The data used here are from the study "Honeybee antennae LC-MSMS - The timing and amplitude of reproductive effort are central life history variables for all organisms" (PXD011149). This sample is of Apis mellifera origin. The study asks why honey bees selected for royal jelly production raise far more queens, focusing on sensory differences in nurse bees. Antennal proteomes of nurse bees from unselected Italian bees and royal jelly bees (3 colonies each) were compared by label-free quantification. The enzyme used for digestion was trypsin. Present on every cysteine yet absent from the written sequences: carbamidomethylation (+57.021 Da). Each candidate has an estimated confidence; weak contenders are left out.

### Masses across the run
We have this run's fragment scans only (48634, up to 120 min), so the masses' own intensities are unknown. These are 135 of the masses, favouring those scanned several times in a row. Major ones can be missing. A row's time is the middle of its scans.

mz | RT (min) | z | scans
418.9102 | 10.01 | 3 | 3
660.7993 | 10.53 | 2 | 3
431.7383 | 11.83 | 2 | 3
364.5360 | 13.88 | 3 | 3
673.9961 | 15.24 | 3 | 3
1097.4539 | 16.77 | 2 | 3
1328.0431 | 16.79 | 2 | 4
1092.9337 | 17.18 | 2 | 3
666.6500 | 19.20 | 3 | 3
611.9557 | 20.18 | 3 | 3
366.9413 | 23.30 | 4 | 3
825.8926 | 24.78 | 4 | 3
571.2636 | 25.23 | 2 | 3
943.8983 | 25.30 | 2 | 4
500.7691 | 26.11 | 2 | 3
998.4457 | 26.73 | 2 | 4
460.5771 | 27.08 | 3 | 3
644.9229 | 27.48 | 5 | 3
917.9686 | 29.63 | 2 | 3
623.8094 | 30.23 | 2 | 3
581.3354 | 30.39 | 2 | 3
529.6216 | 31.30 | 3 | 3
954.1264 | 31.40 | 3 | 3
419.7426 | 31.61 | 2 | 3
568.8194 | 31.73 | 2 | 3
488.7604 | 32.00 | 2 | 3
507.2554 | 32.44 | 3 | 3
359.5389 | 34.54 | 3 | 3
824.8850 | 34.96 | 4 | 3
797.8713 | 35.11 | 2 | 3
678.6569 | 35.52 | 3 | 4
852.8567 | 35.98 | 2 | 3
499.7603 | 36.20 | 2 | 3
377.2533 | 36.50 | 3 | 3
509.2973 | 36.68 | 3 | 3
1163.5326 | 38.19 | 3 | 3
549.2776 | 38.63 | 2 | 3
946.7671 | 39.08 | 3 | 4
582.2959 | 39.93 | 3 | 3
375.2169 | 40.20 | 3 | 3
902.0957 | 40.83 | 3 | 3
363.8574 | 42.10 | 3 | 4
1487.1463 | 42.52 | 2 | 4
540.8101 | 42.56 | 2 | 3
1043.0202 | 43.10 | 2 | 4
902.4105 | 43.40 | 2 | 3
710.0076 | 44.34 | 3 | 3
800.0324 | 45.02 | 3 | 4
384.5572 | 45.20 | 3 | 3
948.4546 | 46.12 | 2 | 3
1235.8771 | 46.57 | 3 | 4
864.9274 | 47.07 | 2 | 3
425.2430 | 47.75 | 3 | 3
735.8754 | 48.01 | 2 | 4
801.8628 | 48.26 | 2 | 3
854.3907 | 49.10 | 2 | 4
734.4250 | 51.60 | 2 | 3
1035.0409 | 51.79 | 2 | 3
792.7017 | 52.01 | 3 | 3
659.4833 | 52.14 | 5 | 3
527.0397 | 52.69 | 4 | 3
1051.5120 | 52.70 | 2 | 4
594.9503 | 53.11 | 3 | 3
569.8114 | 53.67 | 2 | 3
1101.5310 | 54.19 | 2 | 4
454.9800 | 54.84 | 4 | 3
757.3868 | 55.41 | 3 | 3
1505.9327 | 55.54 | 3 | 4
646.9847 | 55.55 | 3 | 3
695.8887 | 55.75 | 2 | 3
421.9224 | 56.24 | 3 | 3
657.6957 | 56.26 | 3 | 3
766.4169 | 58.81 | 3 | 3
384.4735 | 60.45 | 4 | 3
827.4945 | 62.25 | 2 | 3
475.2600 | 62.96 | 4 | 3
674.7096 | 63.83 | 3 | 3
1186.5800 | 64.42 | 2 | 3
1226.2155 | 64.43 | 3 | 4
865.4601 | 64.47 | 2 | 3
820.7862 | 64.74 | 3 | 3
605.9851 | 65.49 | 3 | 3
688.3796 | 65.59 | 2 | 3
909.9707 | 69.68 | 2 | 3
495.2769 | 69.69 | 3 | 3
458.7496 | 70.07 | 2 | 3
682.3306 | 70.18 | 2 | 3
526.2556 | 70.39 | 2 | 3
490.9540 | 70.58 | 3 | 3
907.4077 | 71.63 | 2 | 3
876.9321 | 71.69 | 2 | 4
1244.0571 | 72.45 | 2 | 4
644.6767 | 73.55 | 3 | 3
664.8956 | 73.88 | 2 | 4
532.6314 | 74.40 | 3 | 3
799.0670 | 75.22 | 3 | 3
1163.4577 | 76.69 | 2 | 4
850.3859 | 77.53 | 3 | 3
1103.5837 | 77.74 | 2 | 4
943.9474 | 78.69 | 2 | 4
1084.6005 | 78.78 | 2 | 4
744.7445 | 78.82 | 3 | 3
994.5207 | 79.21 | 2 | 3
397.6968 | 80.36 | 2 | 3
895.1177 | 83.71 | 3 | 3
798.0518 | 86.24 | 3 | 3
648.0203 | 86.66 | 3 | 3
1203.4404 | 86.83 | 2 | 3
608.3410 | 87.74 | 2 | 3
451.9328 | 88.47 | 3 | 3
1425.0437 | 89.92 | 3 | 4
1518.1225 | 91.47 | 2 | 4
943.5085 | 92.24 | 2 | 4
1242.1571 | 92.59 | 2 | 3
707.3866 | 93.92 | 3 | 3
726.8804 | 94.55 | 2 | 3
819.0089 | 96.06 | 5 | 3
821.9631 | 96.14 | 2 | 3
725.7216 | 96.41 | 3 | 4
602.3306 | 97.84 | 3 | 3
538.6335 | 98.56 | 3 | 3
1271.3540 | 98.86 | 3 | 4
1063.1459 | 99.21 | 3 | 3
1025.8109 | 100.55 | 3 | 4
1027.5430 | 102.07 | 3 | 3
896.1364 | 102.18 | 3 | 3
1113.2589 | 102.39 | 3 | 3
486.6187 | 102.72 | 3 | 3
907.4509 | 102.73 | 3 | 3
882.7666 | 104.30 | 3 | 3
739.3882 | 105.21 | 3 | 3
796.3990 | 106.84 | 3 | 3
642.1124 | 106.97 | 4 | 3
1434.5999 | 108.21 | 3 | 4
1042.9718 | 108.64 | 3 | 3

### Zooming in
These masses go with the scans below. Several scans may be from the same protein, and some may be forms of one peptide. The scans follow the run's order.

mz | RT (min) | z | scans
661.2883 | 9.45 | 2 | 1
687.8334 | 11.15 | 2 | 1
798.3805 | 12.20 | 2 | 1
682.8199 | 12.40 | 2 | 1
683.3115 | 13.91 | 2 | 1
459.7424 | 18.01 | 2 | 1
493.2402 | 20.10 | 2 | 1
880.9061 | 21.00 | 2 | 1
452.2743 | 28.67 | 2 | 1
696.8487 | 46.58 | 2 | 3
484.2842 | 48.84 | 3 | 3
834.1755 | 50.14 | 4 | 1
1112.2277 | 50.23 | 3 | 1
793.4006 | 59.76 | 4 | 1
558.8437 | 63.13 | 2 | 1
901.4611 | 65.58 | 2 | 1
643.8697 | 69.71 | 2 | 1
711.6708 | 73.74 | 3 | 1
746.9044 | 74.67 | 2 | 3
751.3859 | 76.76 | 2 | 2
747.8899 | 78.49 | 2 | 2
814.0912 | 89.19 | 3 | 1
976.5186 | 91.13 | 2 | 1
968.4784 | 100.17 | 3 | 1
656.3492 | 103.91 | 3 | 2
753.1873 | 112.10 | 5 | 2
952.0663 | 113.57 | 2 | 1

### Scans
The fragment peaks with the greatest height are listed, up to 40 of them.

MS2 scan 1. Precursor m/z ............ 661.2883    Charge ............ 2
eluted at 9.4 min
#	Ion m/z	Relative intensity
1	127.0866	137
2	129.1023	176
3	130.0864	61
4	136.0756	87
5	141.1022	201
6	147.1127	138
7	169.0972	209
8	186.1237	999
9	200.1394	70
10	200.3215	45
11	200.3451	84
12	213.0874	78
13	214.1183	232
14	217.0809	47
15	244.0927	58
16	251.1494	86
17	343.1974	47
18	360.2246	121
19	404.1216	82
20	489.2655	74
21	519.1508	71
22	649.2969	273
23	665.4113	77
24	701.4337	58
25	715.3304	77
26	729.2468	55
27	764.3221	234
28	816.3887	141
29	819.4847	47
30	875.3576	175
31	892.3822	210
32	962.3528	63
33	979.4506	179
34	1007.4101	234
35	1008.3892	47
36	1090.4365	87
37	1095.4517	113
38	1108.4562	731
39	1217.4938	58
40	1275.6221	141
Explained peaks: 147.1127 [y1], 360.2246 [y3], 489.2655 [y4], 649.2969 [y5], 764.3221 [y6], 892.3822 [y7], 1007.4101 [y8], 1108.4562 [y9], 214.1183 [b2], 962.3528 [b8], 129.1023 [y1-H2O], 130.0864 [y1-NH3], 343.1974 [y3-NH3], 875.3576 [y7-NH3], 1090.4365 [y9-H2O], 186.1237 [a2], 217.0809 [int TD], 244.0927 [int DQ], 404.1216 [int QDC], 519.1508 [int DQDC]
Top candidate: NVTDQDCENVK
Posterior probability: 0.99
Source protein: Phosphotransferase (LOC551005, A0A7M7LLV0)

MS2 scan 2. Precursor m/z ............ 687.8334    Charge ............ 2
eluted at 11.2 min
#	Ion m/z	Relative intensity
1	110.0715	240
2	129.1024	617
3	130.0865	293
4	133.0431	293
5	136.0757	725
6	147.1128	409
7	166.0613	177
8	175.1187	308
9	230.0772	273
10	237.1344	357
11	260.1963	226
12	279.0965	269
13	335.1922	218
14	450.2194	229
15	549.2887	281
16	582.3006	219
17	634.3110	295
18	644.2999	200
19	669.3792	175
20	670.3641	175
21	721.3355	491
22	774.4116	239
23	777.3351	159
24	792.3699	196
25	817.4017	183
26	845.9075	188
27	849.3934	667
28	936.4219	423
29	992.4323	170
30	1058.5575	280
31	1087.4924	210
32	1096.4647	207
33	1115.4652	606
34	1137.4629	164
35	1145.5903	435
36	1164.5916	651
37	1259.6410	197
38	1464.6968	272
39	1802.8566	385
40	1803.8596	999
Explained peaks: 147.1128 [y1], 260.1963 [y2], 774.4116 [y6], 1058.5575 [y9], 1145.5903 [y10], 1259.6410 [y11], 230.0772 [b2], 1115.4652 [b10], 129.1024 [y1-H2O], 130.0865 [y1-NH3]
Top candidate: DNSGNIDRNELK
Posterior probability: 0.99
Source protein: Programmed cell death protein 6 isoform X1 (408672, A0A7M7KY49)

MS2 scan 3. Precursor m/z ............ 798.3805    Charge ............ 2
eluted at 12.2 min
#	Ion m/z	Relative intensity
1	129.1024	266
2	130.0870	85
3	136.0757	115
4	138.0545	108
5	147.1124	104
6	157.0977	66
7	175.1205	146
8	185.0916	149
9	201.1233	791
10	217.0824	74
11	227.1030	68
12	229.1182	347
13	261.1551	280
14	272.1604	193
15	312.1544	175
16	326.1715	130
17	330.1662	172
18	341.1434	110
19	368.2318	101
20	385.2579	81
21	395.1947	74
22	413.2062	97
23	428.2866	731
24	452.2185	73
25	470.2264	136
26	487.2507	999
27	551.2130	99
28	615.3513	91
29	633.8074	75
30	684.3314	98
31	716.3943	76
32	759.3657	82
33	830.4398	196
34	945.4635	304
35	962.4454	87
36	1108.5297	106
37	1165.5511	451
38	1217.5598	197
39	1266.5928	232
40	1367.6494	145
Explained peaks: 147.1124 [y1], 261.1551 [y2], 487.2507 [y4], 615.3513 [y5], 716.3943 [y6], 830.4398 [y7], 945.4635 [y8], 1108.5297 [y9], 1165.5511 [y10], 1266.5928 [y11], 633.8074 [y11(2+)], 1367.6494 [y12], 684.3314 [y12(2+)], 229.1182 [b2], 330.1662 [b3], 129.1024 [y1-H2O], 130.0870 [y1-NH3], 312.1544 [b3-H2O], 413.2062 [b4-H2O], 470.2264 [b5-H2O], 201.1233 [a2], 227.1030 [int PE], 341.1434 [int PEN], 136.0757 [immonium Y]
Top candidate: DLTTGYDNTKPENK
Posterior probability: 0.99
Source protein: Glucose 1,6-bisphosphate synthase isoform X1 (LOC412362, A0A7M7L3U1)

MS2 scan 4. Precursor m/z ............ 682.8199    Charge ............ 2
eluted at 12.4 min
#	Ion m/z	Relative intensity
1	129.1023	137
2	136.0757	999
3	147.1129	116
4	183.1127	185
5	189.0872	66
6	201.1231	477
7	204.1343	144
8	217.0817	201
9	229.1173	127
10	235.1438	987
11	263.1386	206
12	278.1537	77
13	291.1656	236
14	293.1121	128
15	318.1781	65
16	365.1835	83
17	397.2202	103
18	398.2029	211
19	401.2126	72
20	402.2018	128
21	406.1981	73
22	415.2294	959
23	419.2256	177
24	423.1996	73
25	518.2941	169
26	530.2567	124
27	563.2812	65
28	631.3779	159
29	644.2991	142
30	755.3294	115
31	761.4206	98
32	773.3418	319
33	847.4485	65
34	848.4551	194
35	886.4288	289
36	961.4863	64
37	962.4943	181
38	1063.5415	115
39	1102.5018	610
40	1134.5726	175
Explained peaks: 147.1129 [y1], 204.1343 [y2], 318.1781 [y3], 415.2294 [y4], 530.2567 [y5], 644.2991 [y6], 773.3418 [y7], 886.4288 [y8], 1102.5018 [y10], 263.1386 [b2], 129.1023 [y1-H2O], 397.2202 [y4-H2O], 398.2029 [y4-NH3], 755.3294 [y7-H2O], 235.1438 [a2], 189.0872 [int SE-CO], 217.0817 [int SE], 136.0757 [immonium Y]
Top candidate: YVSEIENDPNGK
Posterior probability: 0.99
Source protein: Phosphotransferase (LOC551005, A0A7M7LLV0)
Probable second peptide in the scan: EVATNSELVQSGK, 2+, precursor 681.35. Ions: 229.1173 [b2], 291.1656 [y3], 419.2256 [y4], 518.2941 [y5], 631.3779 [y6], 847.4485 [y8]

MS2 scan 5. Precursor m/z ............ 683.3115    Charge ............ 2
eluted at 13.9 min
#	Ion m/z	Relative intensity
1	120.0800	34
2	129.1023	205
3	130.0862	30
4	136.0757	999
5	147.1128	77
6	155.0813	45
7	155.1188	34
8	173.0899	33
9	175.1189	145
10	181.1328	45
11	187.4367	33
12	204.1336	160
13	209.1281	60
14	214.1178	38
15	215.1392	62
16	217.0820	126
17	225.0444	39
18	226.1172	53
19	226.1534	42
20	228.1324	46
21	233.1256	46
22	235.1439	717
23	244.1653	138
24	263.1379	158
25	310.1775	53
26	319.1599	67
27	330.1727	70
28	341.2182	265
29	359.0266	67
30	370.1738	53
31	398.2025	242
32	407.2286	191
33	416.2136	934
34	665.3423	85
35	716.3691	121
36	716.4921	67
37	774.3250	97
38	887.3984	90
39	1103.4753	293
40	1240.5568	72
Relative to scan 4, this peptide measures about 0.98 Da heavier. Recurring here: that scan's b2, y1 and y2. Shifted by that mass: scan 4's y3 to 319.1599, y4 to 416.2136, y7 to 774.3250, y8 to 887.3984, y10 to 1103.4753.
Explained peaks: 147.1128 [y1], 204.1336 [y2], 319.1599 [y3], 416.2136 [y4], 774.3250 [y7], 887.3984 [y8], 1103.4753 [y10], 263.1379 [b2], 129.1023 [y1-H2O], 130.0862 [y1-NH3], 398.2025 [y4-H2O], 235.1439 [a2], 217.0820 [int SE], 136.0757 [immonium Y]
Top candidate: YVSEIENDPN(+0.98)GK
Posterior probability: 0.99
Source protein: Phosphotransferase (LOC551005, A0A7M7LLV0)

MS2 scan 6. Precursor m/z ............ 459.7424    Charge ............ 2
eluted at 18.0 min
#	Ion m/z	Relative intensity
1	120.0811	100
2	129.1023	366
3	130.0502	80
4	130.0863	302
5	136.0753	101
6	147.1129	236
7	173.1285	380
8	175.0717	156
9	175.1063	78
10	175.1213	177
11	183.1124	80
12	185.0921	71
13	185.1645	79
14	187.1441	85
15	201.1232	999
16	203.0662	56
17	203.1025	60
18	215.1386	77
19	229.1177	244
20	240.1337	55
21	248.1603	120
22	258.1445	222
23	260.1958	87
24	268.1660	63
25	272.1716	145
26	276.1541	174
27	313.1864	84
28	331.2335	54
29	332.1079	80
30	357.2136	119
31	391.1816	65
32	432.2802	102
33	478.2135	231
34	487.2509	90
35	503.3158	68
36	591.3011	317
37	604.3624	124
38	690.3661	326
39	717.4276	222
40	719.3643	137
Explained peaks: 147.1129 [y1], 276.1541 [y2], 391.1816 [y3], 478.2135 [y4], 591.3011 [y5], 690.3661 [y6], 229.1177 [b2], 129.1023 [y1-H2O], 130.0863 [y1-NH3], 258.1445 [y2-H2O], 201.1232 [a2], 175.0717 [int SD-CO], 203.0662 [int SD], 332.1079 [int SDE]
Top candidate: DLVLSDEK
Posterior probability: 0.95
Source protein: Phosphotransferase (LOC551005, A0A7M7LLV0)

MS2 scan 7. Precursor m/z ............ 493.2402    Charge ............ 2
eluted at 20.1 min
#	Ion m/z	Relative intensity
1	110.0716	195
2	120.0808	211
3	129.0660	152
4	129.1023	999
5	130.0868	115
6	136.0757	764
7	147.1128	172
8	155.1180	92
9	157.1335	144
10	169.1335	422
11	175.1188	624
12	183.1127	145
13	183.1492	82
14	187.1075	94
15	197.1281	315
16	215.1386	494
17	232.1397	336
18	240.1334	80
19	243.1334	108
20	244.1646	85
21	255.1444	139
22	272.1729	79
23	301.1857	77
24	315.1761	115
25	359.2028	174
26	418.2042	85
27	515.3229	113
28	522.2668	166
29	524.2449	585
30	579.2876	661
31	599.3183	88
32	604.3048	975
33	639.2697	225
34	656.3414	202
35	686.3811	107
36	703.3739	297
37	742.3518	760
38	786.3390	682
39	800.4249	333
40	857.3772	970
Explained peaks: 175.1188 [y1], 524.2449 [y4], 639.2697 [y5], 786.3390 [y6], 857.3772 [y7], 183.1127 [b2-NH3], 120.0808 [immonium F]
Top candidate: KAFDSFDR
Posterior probability: 0.99
Source protein: Troponin C type I isoform X1 (411659, A0A7M7GTL6)

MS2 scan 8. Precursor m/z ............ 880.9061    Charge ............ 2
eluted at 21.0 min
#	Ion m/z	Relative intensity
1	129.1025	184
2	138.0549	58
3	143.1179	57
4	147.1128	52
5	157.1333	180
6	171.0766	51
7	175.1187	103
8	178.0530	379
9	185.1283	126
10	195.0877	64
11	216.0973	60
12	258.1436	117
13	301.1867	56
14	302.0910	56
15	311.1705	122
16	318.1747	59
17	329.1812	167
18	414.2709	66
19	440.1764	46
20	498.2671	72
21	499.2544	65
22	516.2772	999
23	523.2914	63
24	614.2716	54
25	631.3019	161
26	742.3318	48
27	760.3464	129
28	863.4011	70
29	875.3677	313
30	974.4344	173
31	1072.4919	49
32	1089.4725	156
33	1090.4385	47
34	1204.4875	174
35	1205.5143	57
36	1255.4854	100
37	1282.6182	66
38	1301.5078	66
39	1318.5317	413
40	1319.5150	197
Explained peaks: 147.1128 [y1], 318.1747 [y3], 516.2772 [y5], 631.3019 [y6], 760.3464 [y7], 875.3677 [y8], 974.4344 [y9], 1089.4725 [y10], 1204.4875 [y11], 1318.5317 [y12], 185.1283 [b2], 329.1812 [b4], 129.1025 [y1-H2O], 498.2671 [y5-H2O], 499.2544 [y5-NH3], 614.2716 [y6-NH3], 742.3318 [y7-H2O], 1301.5078 [y12-NH3], 311.1705 [b4-H2O], 157.1333 [a2], 301.1867 [a4], 216.0973 [int ASG], 258.1436 [int SGI]
Top candidate: LASGINDDVDEDPTGNK as its M+1 isotope
Posterior probability: 0.99
Source protein: Splicing factor 3B subunit 3 (LOC550935, A0A7M7MQU9)

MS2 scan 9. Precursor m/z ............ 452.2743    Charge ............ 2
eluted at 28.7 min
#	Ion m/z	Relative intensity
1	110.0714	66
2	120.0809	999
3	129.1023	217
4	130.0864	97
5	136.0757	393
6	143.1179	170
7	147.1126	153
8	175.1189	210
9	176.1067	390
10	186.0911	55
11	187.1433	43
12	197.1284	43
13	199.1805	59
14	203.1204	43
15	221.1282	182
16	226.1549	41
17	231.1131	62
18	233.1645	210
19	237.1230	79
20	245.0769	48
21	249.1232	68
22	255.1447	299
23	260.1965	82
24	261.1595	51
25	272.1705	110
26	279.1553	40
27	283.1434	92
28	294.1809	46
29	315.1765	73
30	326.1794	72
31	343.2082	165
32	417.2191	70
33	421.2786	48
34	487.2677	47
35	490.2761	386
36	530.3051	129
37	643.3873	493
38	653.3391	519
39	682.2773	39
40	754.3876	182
Explained peaks: 175.1189 [y1], 417.2191 [y3], 530.3051 [y4], 643.3873 [y5], 261.1595 [b2], 233.1645 [a2], 120.0809 [immonium F]
Top candidate: IFLINQR
Posterior probability: 0.55
Also possible: another sequence or form [0.45]
Probable second peptide in the scan: FTYFAPR, 2+, precursor 451.23. Ions: 249.1232 [b2], 272.1705 [y2], 343.2082 [y3], 490.2761 [y4], 653.3391 [y5], 754.3876 [y6]

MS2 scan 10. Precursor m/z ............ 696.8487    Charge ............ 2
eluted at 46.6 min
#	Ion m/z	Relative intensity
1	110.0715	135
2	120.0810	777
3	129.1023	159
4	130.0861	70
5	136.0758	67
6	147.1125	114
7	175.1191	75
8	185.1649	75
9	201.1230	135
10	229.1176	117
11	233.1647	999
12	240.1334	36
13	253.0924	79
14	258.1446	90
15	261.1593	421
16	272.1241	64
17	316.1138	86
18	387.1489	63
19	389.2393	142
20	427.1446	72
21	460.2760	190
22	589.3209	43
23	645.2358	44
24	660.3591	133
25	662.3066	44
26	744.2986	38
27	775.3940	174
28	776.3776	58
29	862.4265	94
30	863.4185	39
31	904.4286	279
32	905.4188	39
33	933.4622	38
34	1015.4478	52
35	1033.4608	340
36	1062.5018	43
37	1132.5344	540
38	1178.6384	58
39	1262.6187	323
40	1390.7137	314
Explained peaks: 147.1125 [y1], 389.2393 [y3], 460.2760 [y4], 589.3209 [y5], 660.3591 [y6], 775.3940 [y7], 904.4286 [y8], 1033.4608 [y9], 1132.5344 [y10], 261.1593 [b2], 129.1023 [y1-H2O], 130.0861 [y1-NH3], 258.1446 [y2-H2O], 1015.4478 [y9-H2O], 233.1647 [a2], 201.1230 [int VE-CO], 229.1176 [int VE], 272.1241 [int AEA], 316.1138 [int EDA], 387.1489 [int DAEA], 120.0810 [immonium F]
Top candidate: FIVEEDAEALEK
Posterior probability: 0.99
Source protein: Troponin C type I isoform X1 (411659, A0A7M7GTL6)

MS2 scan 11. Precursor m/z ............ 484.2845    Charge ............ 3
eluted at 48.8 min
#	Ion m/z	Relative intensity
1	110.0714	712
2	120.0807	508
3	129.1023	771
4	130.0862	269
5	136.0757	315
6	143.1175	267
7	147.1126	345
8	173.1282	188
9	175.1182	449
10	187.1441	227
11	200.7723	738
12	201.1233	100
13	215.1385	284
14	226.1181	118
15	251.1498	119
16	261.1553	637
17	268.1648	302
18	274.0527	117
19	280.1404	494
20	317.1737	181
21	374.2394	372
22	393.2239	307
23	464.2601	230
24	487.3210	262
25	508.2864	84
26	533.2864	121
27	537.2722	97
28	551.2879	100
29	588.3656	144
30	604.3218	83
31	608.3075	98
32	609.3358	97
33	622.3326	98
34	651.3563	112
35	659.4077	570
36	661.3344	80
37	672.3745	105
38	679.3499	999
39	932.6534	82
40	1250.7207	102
Explained peaks: 147.1126 [y1], 261.1553 [y2], 374.2394 [y3], 487.3210 [y4], 588.3656 [y5], 659.4077 [y6], 280.1404 [b3], 393.2239 [b4], 464.2601 [b5], 551.2879 [b6], 622.3326 [b7], 679.3499 [b8], 129.1023 [y1-H2O], 130.0862 [y1-NH3], 533.2864 [b6-H2O], 604.3218 [b7-H2O], 661.3344 [b8-H2O], 651.3563 [a8], 187.1441 [int TL-CO], 215.1385 [int TL], 251.1498 [int HL], 110.0714 [immonium H]
Top candidate: AAHLASAGIATLLNK
Posterior probability: 0.99
Source protein: Phosphotransferase (LOC551005, A0A7M7LLV0)

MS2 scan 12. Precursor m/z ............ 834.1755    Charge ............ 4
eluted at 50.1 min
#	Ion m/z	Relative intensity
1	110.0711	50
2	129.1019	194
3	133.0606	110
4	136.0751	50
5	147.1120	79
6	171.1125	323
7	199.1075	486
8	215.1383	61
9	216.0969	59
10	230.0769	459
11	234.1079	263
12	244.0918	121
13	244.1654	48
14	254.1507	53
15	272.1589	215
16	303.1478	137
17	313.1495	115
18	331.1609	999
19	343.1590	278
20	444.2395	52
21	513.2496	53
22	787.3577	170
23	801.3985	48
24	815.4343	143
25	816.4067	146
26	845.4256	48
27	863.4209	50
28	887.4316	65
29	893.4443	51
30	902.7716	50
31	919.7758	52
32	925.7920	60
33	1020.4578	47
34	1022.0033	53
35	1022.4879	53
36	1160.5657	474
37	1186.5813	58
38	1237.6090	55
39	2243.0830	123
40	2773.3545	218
Explained peaks: 133.0606 [y1], 234.1079 [y2], 331.1609 [y3], 444.2395 [y4], 171.1125 [b2], 272.1589 [b3], 816.4067 [b24(3+)], 216.0969 [y2-H2O], 313.1495 [y3-H2O], 254.1507 [b3-H2O], 513.2496 [b5-H2O], 2773.3545 [b28-H2O], 244.1654 [a3], 199.1075 [int PT], 110.0711 [immonium H]
Top candidate: IGTMQSLNASTTHSIAGSRPTTPHSAVSVLPTN
Posterior probability: 0.90
Source protein: Uncharacterized protein LOC100577753 (LOC100577753, A0A7M7MW17)

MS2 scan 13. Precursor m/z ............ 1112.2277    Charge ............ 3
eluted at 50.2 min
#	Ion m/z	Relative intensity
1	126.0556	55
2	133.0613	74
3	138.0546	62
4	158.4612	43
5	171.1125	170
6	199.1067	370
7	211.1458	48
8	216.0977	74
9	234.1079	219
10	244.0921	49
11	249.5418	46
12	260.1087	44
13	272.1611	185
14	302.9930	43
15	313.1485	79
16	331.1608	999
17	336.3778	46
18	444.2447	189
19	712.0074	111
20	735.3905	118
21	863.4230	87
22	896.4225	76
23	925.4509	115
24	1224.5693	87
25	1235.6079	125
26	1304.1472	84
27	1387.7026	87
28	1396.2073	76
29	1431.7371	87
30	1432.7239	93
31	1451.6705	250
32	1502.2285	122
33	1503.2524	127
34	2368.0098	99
Explained peaks: 133.0613 [y1], 234.1079 [y2], 331.1608 [y3], 444.2447 [y4], 171.1125 [b2], 272.1611 [b3], 216.0977 [y2-H2O], 313.1485 [y3-H2O], 199.1067 [int PT], 211.1458 [int LP]
Top candidate: IGTMQSLN(+0.98)ASTTHSIAGSRPTTPHSAVSVLPTN
Posterior probability: 0.40
Also possible: IGTMQ(+0.98)SLNASTTHSIAGSRPTTPHSAVSVLPTN [0.10]; IGTMQSLNASTTHSIAGSRPTTPHSAVSVLPTN as its M+1 isotope [0.05]; another sequence or form [0.45]
Source protein: Uncharacterized protein LOC100577753 (LOC100577753, A0A7M7MW17), if the peptide is right

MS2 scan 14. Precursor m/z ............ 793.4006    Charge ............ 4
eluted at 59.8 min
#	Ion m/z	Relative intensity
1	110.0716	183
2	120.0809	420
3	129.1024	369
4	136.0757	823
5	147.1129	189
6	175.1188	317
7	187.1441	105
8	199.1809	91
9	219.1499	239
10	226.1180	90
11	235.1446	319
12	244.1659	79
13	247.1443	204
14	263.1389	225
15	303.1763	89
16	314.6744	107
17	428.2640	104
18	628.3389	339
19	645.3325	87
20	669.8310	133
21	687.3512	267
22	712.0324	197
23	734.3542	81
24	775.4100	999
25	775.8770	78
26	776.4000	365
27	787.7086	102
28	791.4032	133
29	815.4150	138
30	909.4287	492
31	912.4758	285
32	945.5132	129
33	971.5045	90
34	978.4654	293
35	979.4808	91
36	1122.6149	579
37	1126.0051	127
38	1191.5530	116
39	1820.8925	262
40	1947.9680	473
Explained peaks: 175.1188 [y1], 303.1763 [y2], 687.3512 [y5], 815.4150 [y6], 978.4654 [y7], 791.4032 [b8], 187.1441 [a2], 110.0716 [immonium H], 136.0757 [immonium Y]
Top candidate: TISPHPSAPTPQDHILQQMLYQQQQQR
Posterior probability: 0.60
Also possible: another sequence or form [0.40]
Source protein: Eukaryotic translation initiation factor 4E transporter isoform X1 (LOC727230, A0A7M7ML61), if the peptide is right

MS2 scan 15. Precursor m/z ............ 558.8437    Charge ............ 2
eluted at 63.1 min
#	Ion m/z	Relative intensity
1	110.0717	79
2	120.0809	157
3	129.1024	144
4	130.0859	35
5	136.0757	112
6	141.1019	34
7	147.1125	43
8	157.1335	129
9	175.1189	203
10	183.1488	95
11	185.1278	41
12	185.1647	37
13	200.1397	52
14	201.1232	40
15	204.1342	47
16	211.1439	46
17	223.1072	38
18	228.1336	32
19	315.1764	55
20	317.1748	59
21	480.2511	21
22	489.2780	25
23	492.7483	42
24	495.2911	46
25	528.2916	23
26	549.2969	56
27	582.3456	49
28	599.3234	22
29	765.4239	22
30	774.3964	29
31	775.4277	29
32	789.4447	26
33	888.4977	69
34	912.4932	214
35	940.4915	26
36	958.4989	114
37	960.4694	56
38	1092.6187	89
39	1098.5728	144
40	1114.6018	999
Explained peaks: 147.1125 [y1], 204.1342 [y2], 185.1278 [b2], 129.1024 [y1-H2O], 130.0859 [y1-NH3], 157.1335 [a2], 120.0809 [immonium F]
Top candidate: AINAGLLFIGK
Posterior probability: 0.90
Source protein: Phosphotransferase (LOC551005, A0A7M7LLV0)

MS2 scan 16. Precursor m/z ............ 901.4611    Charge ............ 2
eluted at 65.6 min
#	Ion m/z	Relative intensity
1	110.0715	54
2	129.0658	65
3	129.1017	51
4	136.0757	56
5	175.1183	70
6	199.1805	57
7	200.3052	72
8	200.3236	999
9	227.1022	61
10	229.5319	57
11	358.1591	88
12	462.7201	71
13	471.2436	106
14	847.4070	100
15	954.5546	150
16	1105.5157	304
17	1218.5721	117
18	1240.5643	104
Explained peaks: 175.1183 [y1], 1105.5157 [y10], 1218.5721 [y11], 471.2436 [b4], 199.1805 [a2], 358.1591 [int LDE]
Top candidate: ILDELIEEVDADKSGR
Posterior probability: 0.90
Source protein: Troponin C type I isoform X1 (411659, A0A7M7GTL6)

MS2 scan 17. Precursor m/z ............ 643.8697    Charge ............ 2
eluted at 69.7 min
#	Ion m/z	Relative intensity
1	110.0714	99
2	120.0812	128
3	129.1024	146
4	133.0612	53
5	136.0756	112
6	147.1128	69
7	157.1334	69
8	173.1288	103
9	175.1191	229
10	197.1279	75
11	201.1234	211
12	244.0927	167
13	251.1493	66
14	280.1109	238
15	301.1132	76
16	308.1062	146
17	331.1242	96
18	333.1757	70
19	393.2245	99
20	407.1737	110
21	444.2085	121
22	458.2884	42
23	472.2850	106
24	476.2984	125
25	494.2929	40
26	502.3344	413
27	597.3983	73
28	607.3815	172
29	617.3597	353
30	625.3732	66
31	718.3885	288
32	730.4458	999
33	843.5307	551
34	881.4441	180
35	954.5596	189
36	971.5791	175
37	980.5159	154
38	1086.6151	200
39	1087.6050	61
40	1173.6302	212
Explained peaks: 175.1191 [y1], 502.3344 [y4], 617.3597 [y5], 730.4458 [y6], 843.5307 [y7], 971.5791 [y8], 1086.6151 [y9], 201.1234 [b2], 444.2085 [b4], 954.5596 [y8-NH3], 173.1288 [a2], 244.0927 [int DQ], 331.1242 [int SDQ]
Top candidate: LSDQIIDTLIR
Posterior probability: 0.99
Source protein: Programmed cell death protein 6 isoform X1 (408672, A0A7M7KY49)

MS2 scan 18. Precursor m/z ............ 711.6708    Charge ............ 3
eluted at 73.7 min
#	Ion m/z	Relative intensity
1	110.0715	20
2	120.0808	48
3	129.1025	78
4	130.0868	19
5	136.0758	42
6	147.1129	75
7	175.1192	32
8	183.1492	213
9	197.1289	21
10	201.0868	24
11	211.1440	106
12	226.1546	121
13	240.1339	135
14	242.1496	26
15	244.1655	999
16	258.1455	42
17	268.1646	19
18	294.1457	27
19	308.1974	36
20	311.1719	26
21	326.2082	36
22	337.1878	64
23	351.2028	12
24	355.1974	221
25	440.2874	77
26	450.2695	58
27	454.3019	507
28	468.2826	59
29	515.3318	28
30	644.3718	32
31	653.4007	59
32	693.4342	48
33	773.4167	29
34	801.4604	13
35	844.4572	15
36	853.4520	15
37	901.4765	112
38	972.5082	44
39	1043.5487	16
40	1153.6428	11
Explained peaks: 175.1192 [y1], 515.3318 [y5], 644.3718 [y6], 773.4167 [y7], 844.4572 [y8], 901.4765 [y9], 972.5082 [y10], 1043.5487 [y11], 242.1496 [b2]
Top candidate: LQMAEEMQEAAGAEEAVVAR
Posterior probability: 0.90
Source protein: Splicing factor 3B subunit 3 (LOC550935, A0A7M7MQU9)

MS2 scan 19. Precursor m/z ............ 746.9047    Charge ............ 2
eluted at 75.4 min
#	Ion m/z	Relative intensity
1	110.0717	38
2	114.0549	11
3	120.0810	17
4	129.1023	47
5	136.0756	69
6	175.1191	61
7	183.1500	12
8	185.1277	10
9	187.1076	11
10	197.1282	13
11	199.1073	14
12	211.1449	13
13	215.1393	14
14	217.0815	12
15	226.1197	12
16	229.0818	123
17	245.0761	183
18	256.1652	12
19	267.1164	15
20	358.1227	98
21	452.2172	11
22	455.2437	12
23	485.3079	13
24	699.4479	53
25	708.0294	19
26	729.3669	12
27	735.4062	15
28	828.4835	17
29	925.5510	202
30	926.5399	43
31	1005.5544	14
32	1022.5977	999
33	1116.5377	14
Explained peaks: 175.1191 [y1], 699.4479 [y6], 828.4835 [y7], 925.5510 [y8], 1022.5977 [y9], 114.0549 [b1], 229.0818 [b2], 358.1227 [b3], 1005.5544 [y9-NH3], 183.1500 [int LP-CO], 185.1277 [int IA], 211.1449 [int LP], 217.0815 [int DE-CO], 245.0761 [int DE], 452.2172 [int PPEQ]
Top candidate: (+42.01)-ADELPPEQIAVLR
Posterior probability: 0.99
Source protein: Troponin C type I isoform X1 (411659, A0A7M7GTL6)

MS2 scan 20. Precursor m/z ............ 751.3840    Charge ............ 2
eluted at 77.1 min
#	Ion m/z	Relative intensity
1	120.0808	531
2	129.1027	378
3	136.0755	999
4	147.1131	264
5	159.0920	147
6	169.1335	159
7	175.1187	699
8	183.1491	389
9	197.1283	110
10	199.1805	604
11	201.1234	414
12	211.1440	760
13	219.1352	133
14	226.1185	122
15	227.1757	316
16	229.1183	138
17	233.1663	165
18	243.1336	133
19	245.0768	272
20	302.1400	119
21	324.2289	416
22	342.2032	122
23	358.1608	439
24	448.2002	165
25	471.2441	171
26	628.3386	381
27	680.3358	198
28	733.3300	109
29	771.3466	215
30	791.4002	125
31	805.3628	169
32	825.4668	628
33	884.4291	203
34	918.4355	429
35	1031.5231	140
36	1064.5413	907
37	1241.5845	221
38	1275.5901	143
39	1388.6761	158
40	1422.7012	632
Compared with scan 16, the neutral mass is about 300.15 Da lighter. Recurring here: scan 16's b4. Shifted by that mass: that scan's y10 to 805.3628 (y7 here), y11 to 918.4355 (y8 here).
Explained peaks: 147.1131 [y1], 448.2002 [y4], 805.3628 [y7], 918.4355 [y8], 1031.5231 [y9], 1275.5901 [y11], 1388.6761 [y12], 227.1757 [b2], 342.2032 [b3], 471.2441 [b4], 129.1027 [y1-H2O], 199.1805 [a2], 358.1608 [int LDE]
Top candidate: ILDELIEEVDADK
Posterior probability: 0.99
Source protein: Troponin C type I isoform X1 (411659, A0A7M7GTL6)

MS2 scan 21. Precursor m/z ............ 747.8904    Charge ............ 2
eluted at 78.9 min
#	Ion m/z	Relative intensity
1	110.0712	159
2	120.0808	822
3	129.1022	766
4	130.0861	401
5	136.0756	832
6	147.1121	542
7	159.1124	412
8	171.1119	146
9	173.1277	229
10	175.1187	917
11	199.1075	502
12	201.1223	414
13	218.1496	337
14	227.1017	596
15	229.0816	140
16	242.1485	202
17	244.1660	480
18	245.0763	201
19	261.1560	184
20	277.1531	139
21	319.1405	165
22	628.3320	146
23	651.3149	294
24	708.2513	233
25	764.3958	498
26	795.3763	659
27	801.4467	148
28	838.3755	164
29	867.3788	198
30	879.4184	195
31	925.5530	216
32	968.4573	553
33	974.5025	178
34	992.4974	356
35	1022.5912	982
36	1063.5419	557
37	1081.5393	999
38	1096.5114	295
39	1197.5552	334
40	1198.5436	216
Explained peaks: 175.1187 [y1], 651.3149 [y6], 764.3958 [y7], 879.4184 [y8], 992.4974 [y9], 1063.5419 [y10], 319.1405 [b3], 974.5025 [y9-H2O], 120.0808 [immonium F]
Top candidate: GNFLALDLGGTNFR
Posterior probability: 0.99
Source protein: Phosphotransferase (LOC551005, A0A7M7LLV0)

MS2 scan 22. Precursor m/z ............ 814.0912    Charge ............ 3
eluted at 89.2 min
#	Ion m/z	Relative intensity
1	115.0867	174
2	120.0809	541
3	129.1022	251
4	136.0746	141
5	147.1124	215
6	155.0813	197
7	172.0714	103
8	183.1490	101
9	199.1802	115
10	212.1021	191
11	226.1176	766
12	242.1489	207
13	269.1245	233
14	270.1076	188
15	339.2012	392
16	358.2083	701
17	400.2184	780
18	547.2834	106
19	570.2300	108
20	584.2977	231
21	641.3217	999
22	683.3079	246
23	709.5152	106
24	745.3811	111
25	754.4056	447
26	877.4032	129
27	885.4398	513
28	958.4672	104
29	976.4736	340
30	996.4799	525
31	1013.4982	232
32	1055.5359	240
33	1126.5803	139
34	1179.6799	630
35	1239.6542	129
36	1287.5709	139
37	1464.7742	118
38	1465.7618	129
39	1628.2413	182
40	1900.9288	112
Explained peaks: 147.1124 [y1], 358.2083 [y3], 584.2977 [y5], 641.3217 [y6], 754.4056 [y7], 885.4398 [y8], 1013.4982 [y9], 1126.5803 [y10], 1239.6542 [y11], 1464.7742 [y13], 877.4032 [b8], 976.4736 [b9], 129.1022 [y1-H2O], 996.4799 [y9-NH3], 958.4672 [b9-H2O], 155.0813 [int GP], 212.1021 [int PN], 226.1176 [int PQ], 242.1489 [int QI], 339.2012 [int PQL], 120.0809 [immonium F]
Top candidate: FTQISGQDVPQLIQMIGPEPNK
Posterior probability: 0.99
Source protein: Uncharacterized protein LOC409784 isoform X1 (LOC409784, A0A7M7MRA7)

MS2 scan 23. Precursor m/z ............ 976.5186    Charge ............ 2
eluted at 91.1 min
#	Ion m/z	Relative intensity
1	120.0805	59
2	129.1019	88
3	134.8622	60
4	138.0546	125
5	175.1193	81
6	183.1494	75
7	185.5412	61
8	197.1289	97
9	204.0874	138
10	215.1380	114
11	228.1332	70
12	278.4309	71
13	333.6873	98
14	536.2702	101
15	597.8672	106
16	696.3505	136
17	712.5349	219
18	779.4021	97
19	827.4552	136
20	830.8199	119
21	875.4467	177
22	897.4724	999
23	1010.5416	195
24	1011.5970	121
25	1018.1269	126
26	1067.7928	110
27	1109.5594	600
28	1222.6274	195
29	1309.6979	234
Explained peaks: 175.1193 [y1], 875.4467 [y7], 1109.5594 [y9], 1222.6274 [y10], 228.1332 [int GAV], 120.0805 [immonium F]
Top candidate: LGAVFNQISFPLEYTPR
Posterior probability: 0.85
Also possible: another sequence or form [0.15]
Source protein: Splicing factor 3B subunit 3 (LOC550935, A0A7M7MQU9)

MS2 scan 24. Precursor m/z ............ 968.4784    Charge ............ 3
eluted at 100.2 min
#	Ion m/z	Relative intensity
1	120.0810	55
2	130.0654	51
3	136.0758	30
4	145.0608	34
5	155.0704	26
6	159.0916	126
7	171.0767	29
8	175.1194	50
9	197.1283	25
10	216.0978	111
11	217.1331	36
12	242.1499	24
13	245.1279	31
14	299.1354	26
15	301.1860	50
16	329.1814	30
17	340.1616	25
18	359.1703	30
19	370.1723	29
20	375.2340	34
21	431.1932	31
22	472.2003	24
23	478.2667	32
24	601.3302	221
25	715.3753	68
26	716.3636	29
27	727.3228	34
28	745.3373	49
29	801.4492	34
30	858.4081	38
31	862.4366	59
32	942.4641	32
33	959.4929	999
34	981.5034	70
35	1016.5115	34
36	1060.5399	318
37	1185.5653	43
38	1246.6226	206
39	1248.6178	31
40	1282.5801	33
Explained peaks: 175.1194 [y1], 375.2340 [y3], 601.3302 [y5], 715.3753 [y6], 862.4366 [y7], 959.4929 [y8], 1060.5399 [y9], 1246.6226 [y10], 145.0608 [b2], 216.0978 [b3], 329.1814 [b4], 745.3373 [b8], 1185.5653 [b12], 942.4641 [y8-NH3], 727.3228 [b8-H2O], 301.1860 [a4], 217.1331 [int PF-CO], 242.1499 [int LQ], 245.1279 [int PF], 359.1703 [int PFN], 120.0810 [immonium F], 159.0916 [immonium W]
Top candidate: SGAITADELQQALSNGTWTPFNPETVR
Posterior probability: 0.99
Source protein: Programmed cell death protein 6 isoform X1 (408672, A0A7M7KY49)

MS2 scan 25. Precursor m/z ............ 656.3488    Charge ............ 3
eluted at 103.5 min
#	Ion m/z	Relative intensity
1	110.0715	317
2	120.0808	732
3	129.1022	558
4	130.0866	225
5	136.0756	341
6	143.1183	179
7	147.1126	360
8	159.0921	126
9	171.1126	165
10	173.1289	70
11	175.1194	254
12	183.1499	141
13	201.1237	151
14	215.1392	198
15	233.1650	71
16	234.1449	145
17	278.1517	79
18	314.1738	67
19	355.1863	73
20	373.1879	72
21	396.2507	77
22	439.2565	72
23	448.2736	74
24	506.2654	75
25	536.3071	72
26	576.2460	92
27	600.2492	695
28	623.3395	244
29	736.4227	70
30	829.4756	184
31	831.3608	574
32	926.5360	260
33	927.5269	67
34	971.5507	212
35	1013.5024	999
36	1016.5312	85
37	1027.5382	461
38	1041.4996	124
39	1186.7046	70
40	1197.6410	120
Explained peaks: no ion series assigned
Top candidate: no reliable match

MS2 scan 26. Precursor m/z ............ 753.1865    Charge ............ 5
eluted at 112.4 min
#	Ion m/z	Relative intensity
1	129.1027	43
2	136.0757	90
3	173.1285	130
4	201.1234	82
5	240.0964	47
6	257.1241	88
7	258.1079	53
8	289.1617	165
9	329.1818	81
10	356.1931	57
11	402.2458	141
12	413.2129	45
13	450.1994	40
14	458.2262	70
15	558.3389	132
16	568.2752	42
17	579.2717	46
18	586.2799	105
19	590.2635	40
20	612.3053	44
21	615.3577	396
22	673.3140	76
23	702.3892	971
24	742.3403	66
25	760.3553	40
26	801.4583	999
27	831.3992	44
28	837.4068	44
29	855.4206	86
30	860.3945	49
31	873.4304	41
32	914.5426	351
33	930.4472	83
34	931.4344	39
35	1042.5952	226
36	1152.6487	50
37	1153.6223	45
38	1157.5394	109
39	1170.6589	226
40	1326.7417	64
Explained peaks: no ion series assigned
Top candidate: unassigned

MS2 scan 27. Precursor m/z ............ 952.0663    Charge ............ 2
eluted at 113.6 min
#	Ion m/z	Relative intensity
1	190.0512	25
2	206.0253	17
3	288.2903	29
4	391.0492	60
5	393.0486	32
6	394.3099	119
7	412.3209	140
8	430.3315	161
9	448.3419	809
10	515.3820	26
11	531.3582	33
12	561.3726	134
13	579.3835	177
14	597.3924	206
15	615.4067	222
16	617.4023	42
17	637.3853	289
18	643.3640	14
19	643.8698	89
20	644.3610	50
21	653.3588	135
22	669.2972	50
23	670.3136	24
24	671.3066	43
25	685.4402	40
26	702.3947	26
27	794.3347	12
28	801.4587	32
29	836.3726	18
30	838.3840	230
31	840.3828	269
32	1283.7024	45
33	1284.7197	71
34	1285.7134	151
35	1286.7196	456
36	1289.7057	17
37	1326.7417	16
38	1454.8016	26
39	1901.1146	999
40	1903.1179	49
Explained peaks: no ion series assigned
Top candidate: none found

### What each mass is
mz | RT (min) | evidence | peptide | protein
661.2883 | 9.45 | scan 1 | NVTDQDCENVK | Phosphotransferase (A0A7M7LLV0)
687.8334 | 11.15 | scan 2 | DNSGNIDRNELK | Programmed cell death protein 6 isoform X1 (A0A7M7KY49)
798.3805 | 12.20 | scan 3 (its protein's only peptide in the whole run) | DLTTGYDNTKPENK | Glucose 1,6-bisphosphate synthase isoform X1 (A0A7M7L3U1) (rests on one peptide)
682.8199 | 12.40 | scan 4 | YVSEIENDPNGK | Phosphotransferase (A0A7M7LLV0)
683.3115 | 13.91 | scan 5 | YVSEIENDPN(+0.98)GK | Phosphotransferase (A0A7M7LLV0)
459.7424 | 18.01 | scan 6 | DLVLSDEK | Phosphotransferase (A0A7M7LLV0)
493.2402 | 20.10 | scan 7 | KAFDSFDR | Troponin C type I isoform X1 (A0A7M7GTL6)
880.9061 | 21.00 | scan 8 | LASGINDDVDEDPTGNK as its M+1 isotope | Splicing factor 3B subunit 3 (A0A7M7MQU9)
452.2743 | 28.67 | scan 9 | IFLINQR (uncertain) | -
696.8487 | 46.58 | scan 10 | FIVEEDAEALEK | Troponin C type I isoform X1 (A0A7M7GTL6)
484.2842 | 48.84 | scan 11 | AAHLASAGIATLLNK | Phosphotransferase (A0A7M7LLV0)
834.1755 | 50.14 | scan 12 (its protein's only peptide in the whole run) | IGTMQSLNASTTHSIAGSRPTTPHSAVSVLPTN | Uncharacterized protein LOC100577753 (A0A7M7MW17) (rests on one peptide)
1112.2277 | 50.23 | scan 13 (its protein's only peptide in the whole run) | IGTMQSLN(+0.98)ASTTHSIAGSRPTTPHSAVSVLPTN (only a guess) | Uncharacterized protein LOC100577753 (A0A7M7MW17), if the peptide is right (rests on one peptide)
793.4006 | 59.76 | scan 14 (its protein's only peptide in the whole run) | TISPHPSAPTPQDHILQQMLYQQQQQR (uncertain) | Eukaryotic translation initiation factor 4E transporter isoform X1 (A0A7M7ML61), if the peptide is right (rests on one peptide)
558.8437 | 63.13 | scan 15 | AINAGLLFIGK | Phosphotransferase (A0A7M7LLV0)
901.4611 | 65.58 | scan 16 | ILDELIEEVDADKSGR | Troponin C type I isoform X1 (A0A7M7GTL6)
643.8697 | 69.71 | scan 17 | LSDQIIDTLIR | Programmed cell death protein 6 isoform X1 (A0A7M7KY49)
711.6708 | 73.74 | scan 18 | LQMAEEMQEAAGAEEAVVAR | Splicing factor 3B subunit 3 (A0A7M7MQU9)
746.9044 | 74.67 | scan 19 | (+42.01)-ADELPPEQIAVLR | Troponin C type I isoform X1 (A0A7M7GTL6)
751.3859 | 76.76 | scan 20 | ILDELIEEVDADK | Troponin C type I isoform X1 (A0A7M7GTL6)
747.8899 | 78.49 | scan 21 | GNFLALDLGGTNFR | Phosphotransferase (A0A7M7LLV0)
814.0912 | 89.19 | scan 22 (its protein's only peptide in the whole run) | FTQISGQDVPQLIQMIGPEPNK | Uncharacterized protein LOC409784 isoform X1 (A0A7M7MRA7) (rests on one peptide)
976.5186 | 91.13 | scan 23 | LGAVFNQISFPLEYTPR | Splicing factor 3B subunit 3 (A0A7M7MQU9)
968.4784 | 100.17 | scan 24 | SGAITADELQQALSNGTWTPFNPETVR | Programmed cell death protein 6 isoform X1 (A0A7M7KY49)
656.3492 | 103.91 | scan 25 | unlabelled | -
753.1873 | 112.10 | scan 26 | unlabelled | -
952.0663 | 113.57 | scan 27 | unlabelled | -

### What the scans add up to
- Scans 1, 4, 5, 6, 11, 15 and 21: 6 peptides of Phosphotransferase (LOC551005, A0A7M7LLV0). These scans cover residues 48-55, 98-111, 335-345, 360-371, 386-396 and 406-420 of its 481 residues.
- Scans 2, 17 and 24: 3 peptides of Programmed cell death protein 6 isoform X1 (408672, A0A7M7KY49). These scans cover residues 25-51, 109-120 and 130-140 of its 196 residues.
- Scans 7, 10, 16, 19 and 20: 5 peptides of Troponin C type I isoform X1 (411659, A0A7M7GTL6). These scans cover residues 9-29, 55-70 and 83-94 of its 159 residues.
- Scans 8, 18 and 23: 3 peptides of Splicing factor 3B subunit 3 (LOC550935, A0A7M7MQU9). These scans cover residues 770-786, 817-836 and 1058-1074 of its 1217 residues.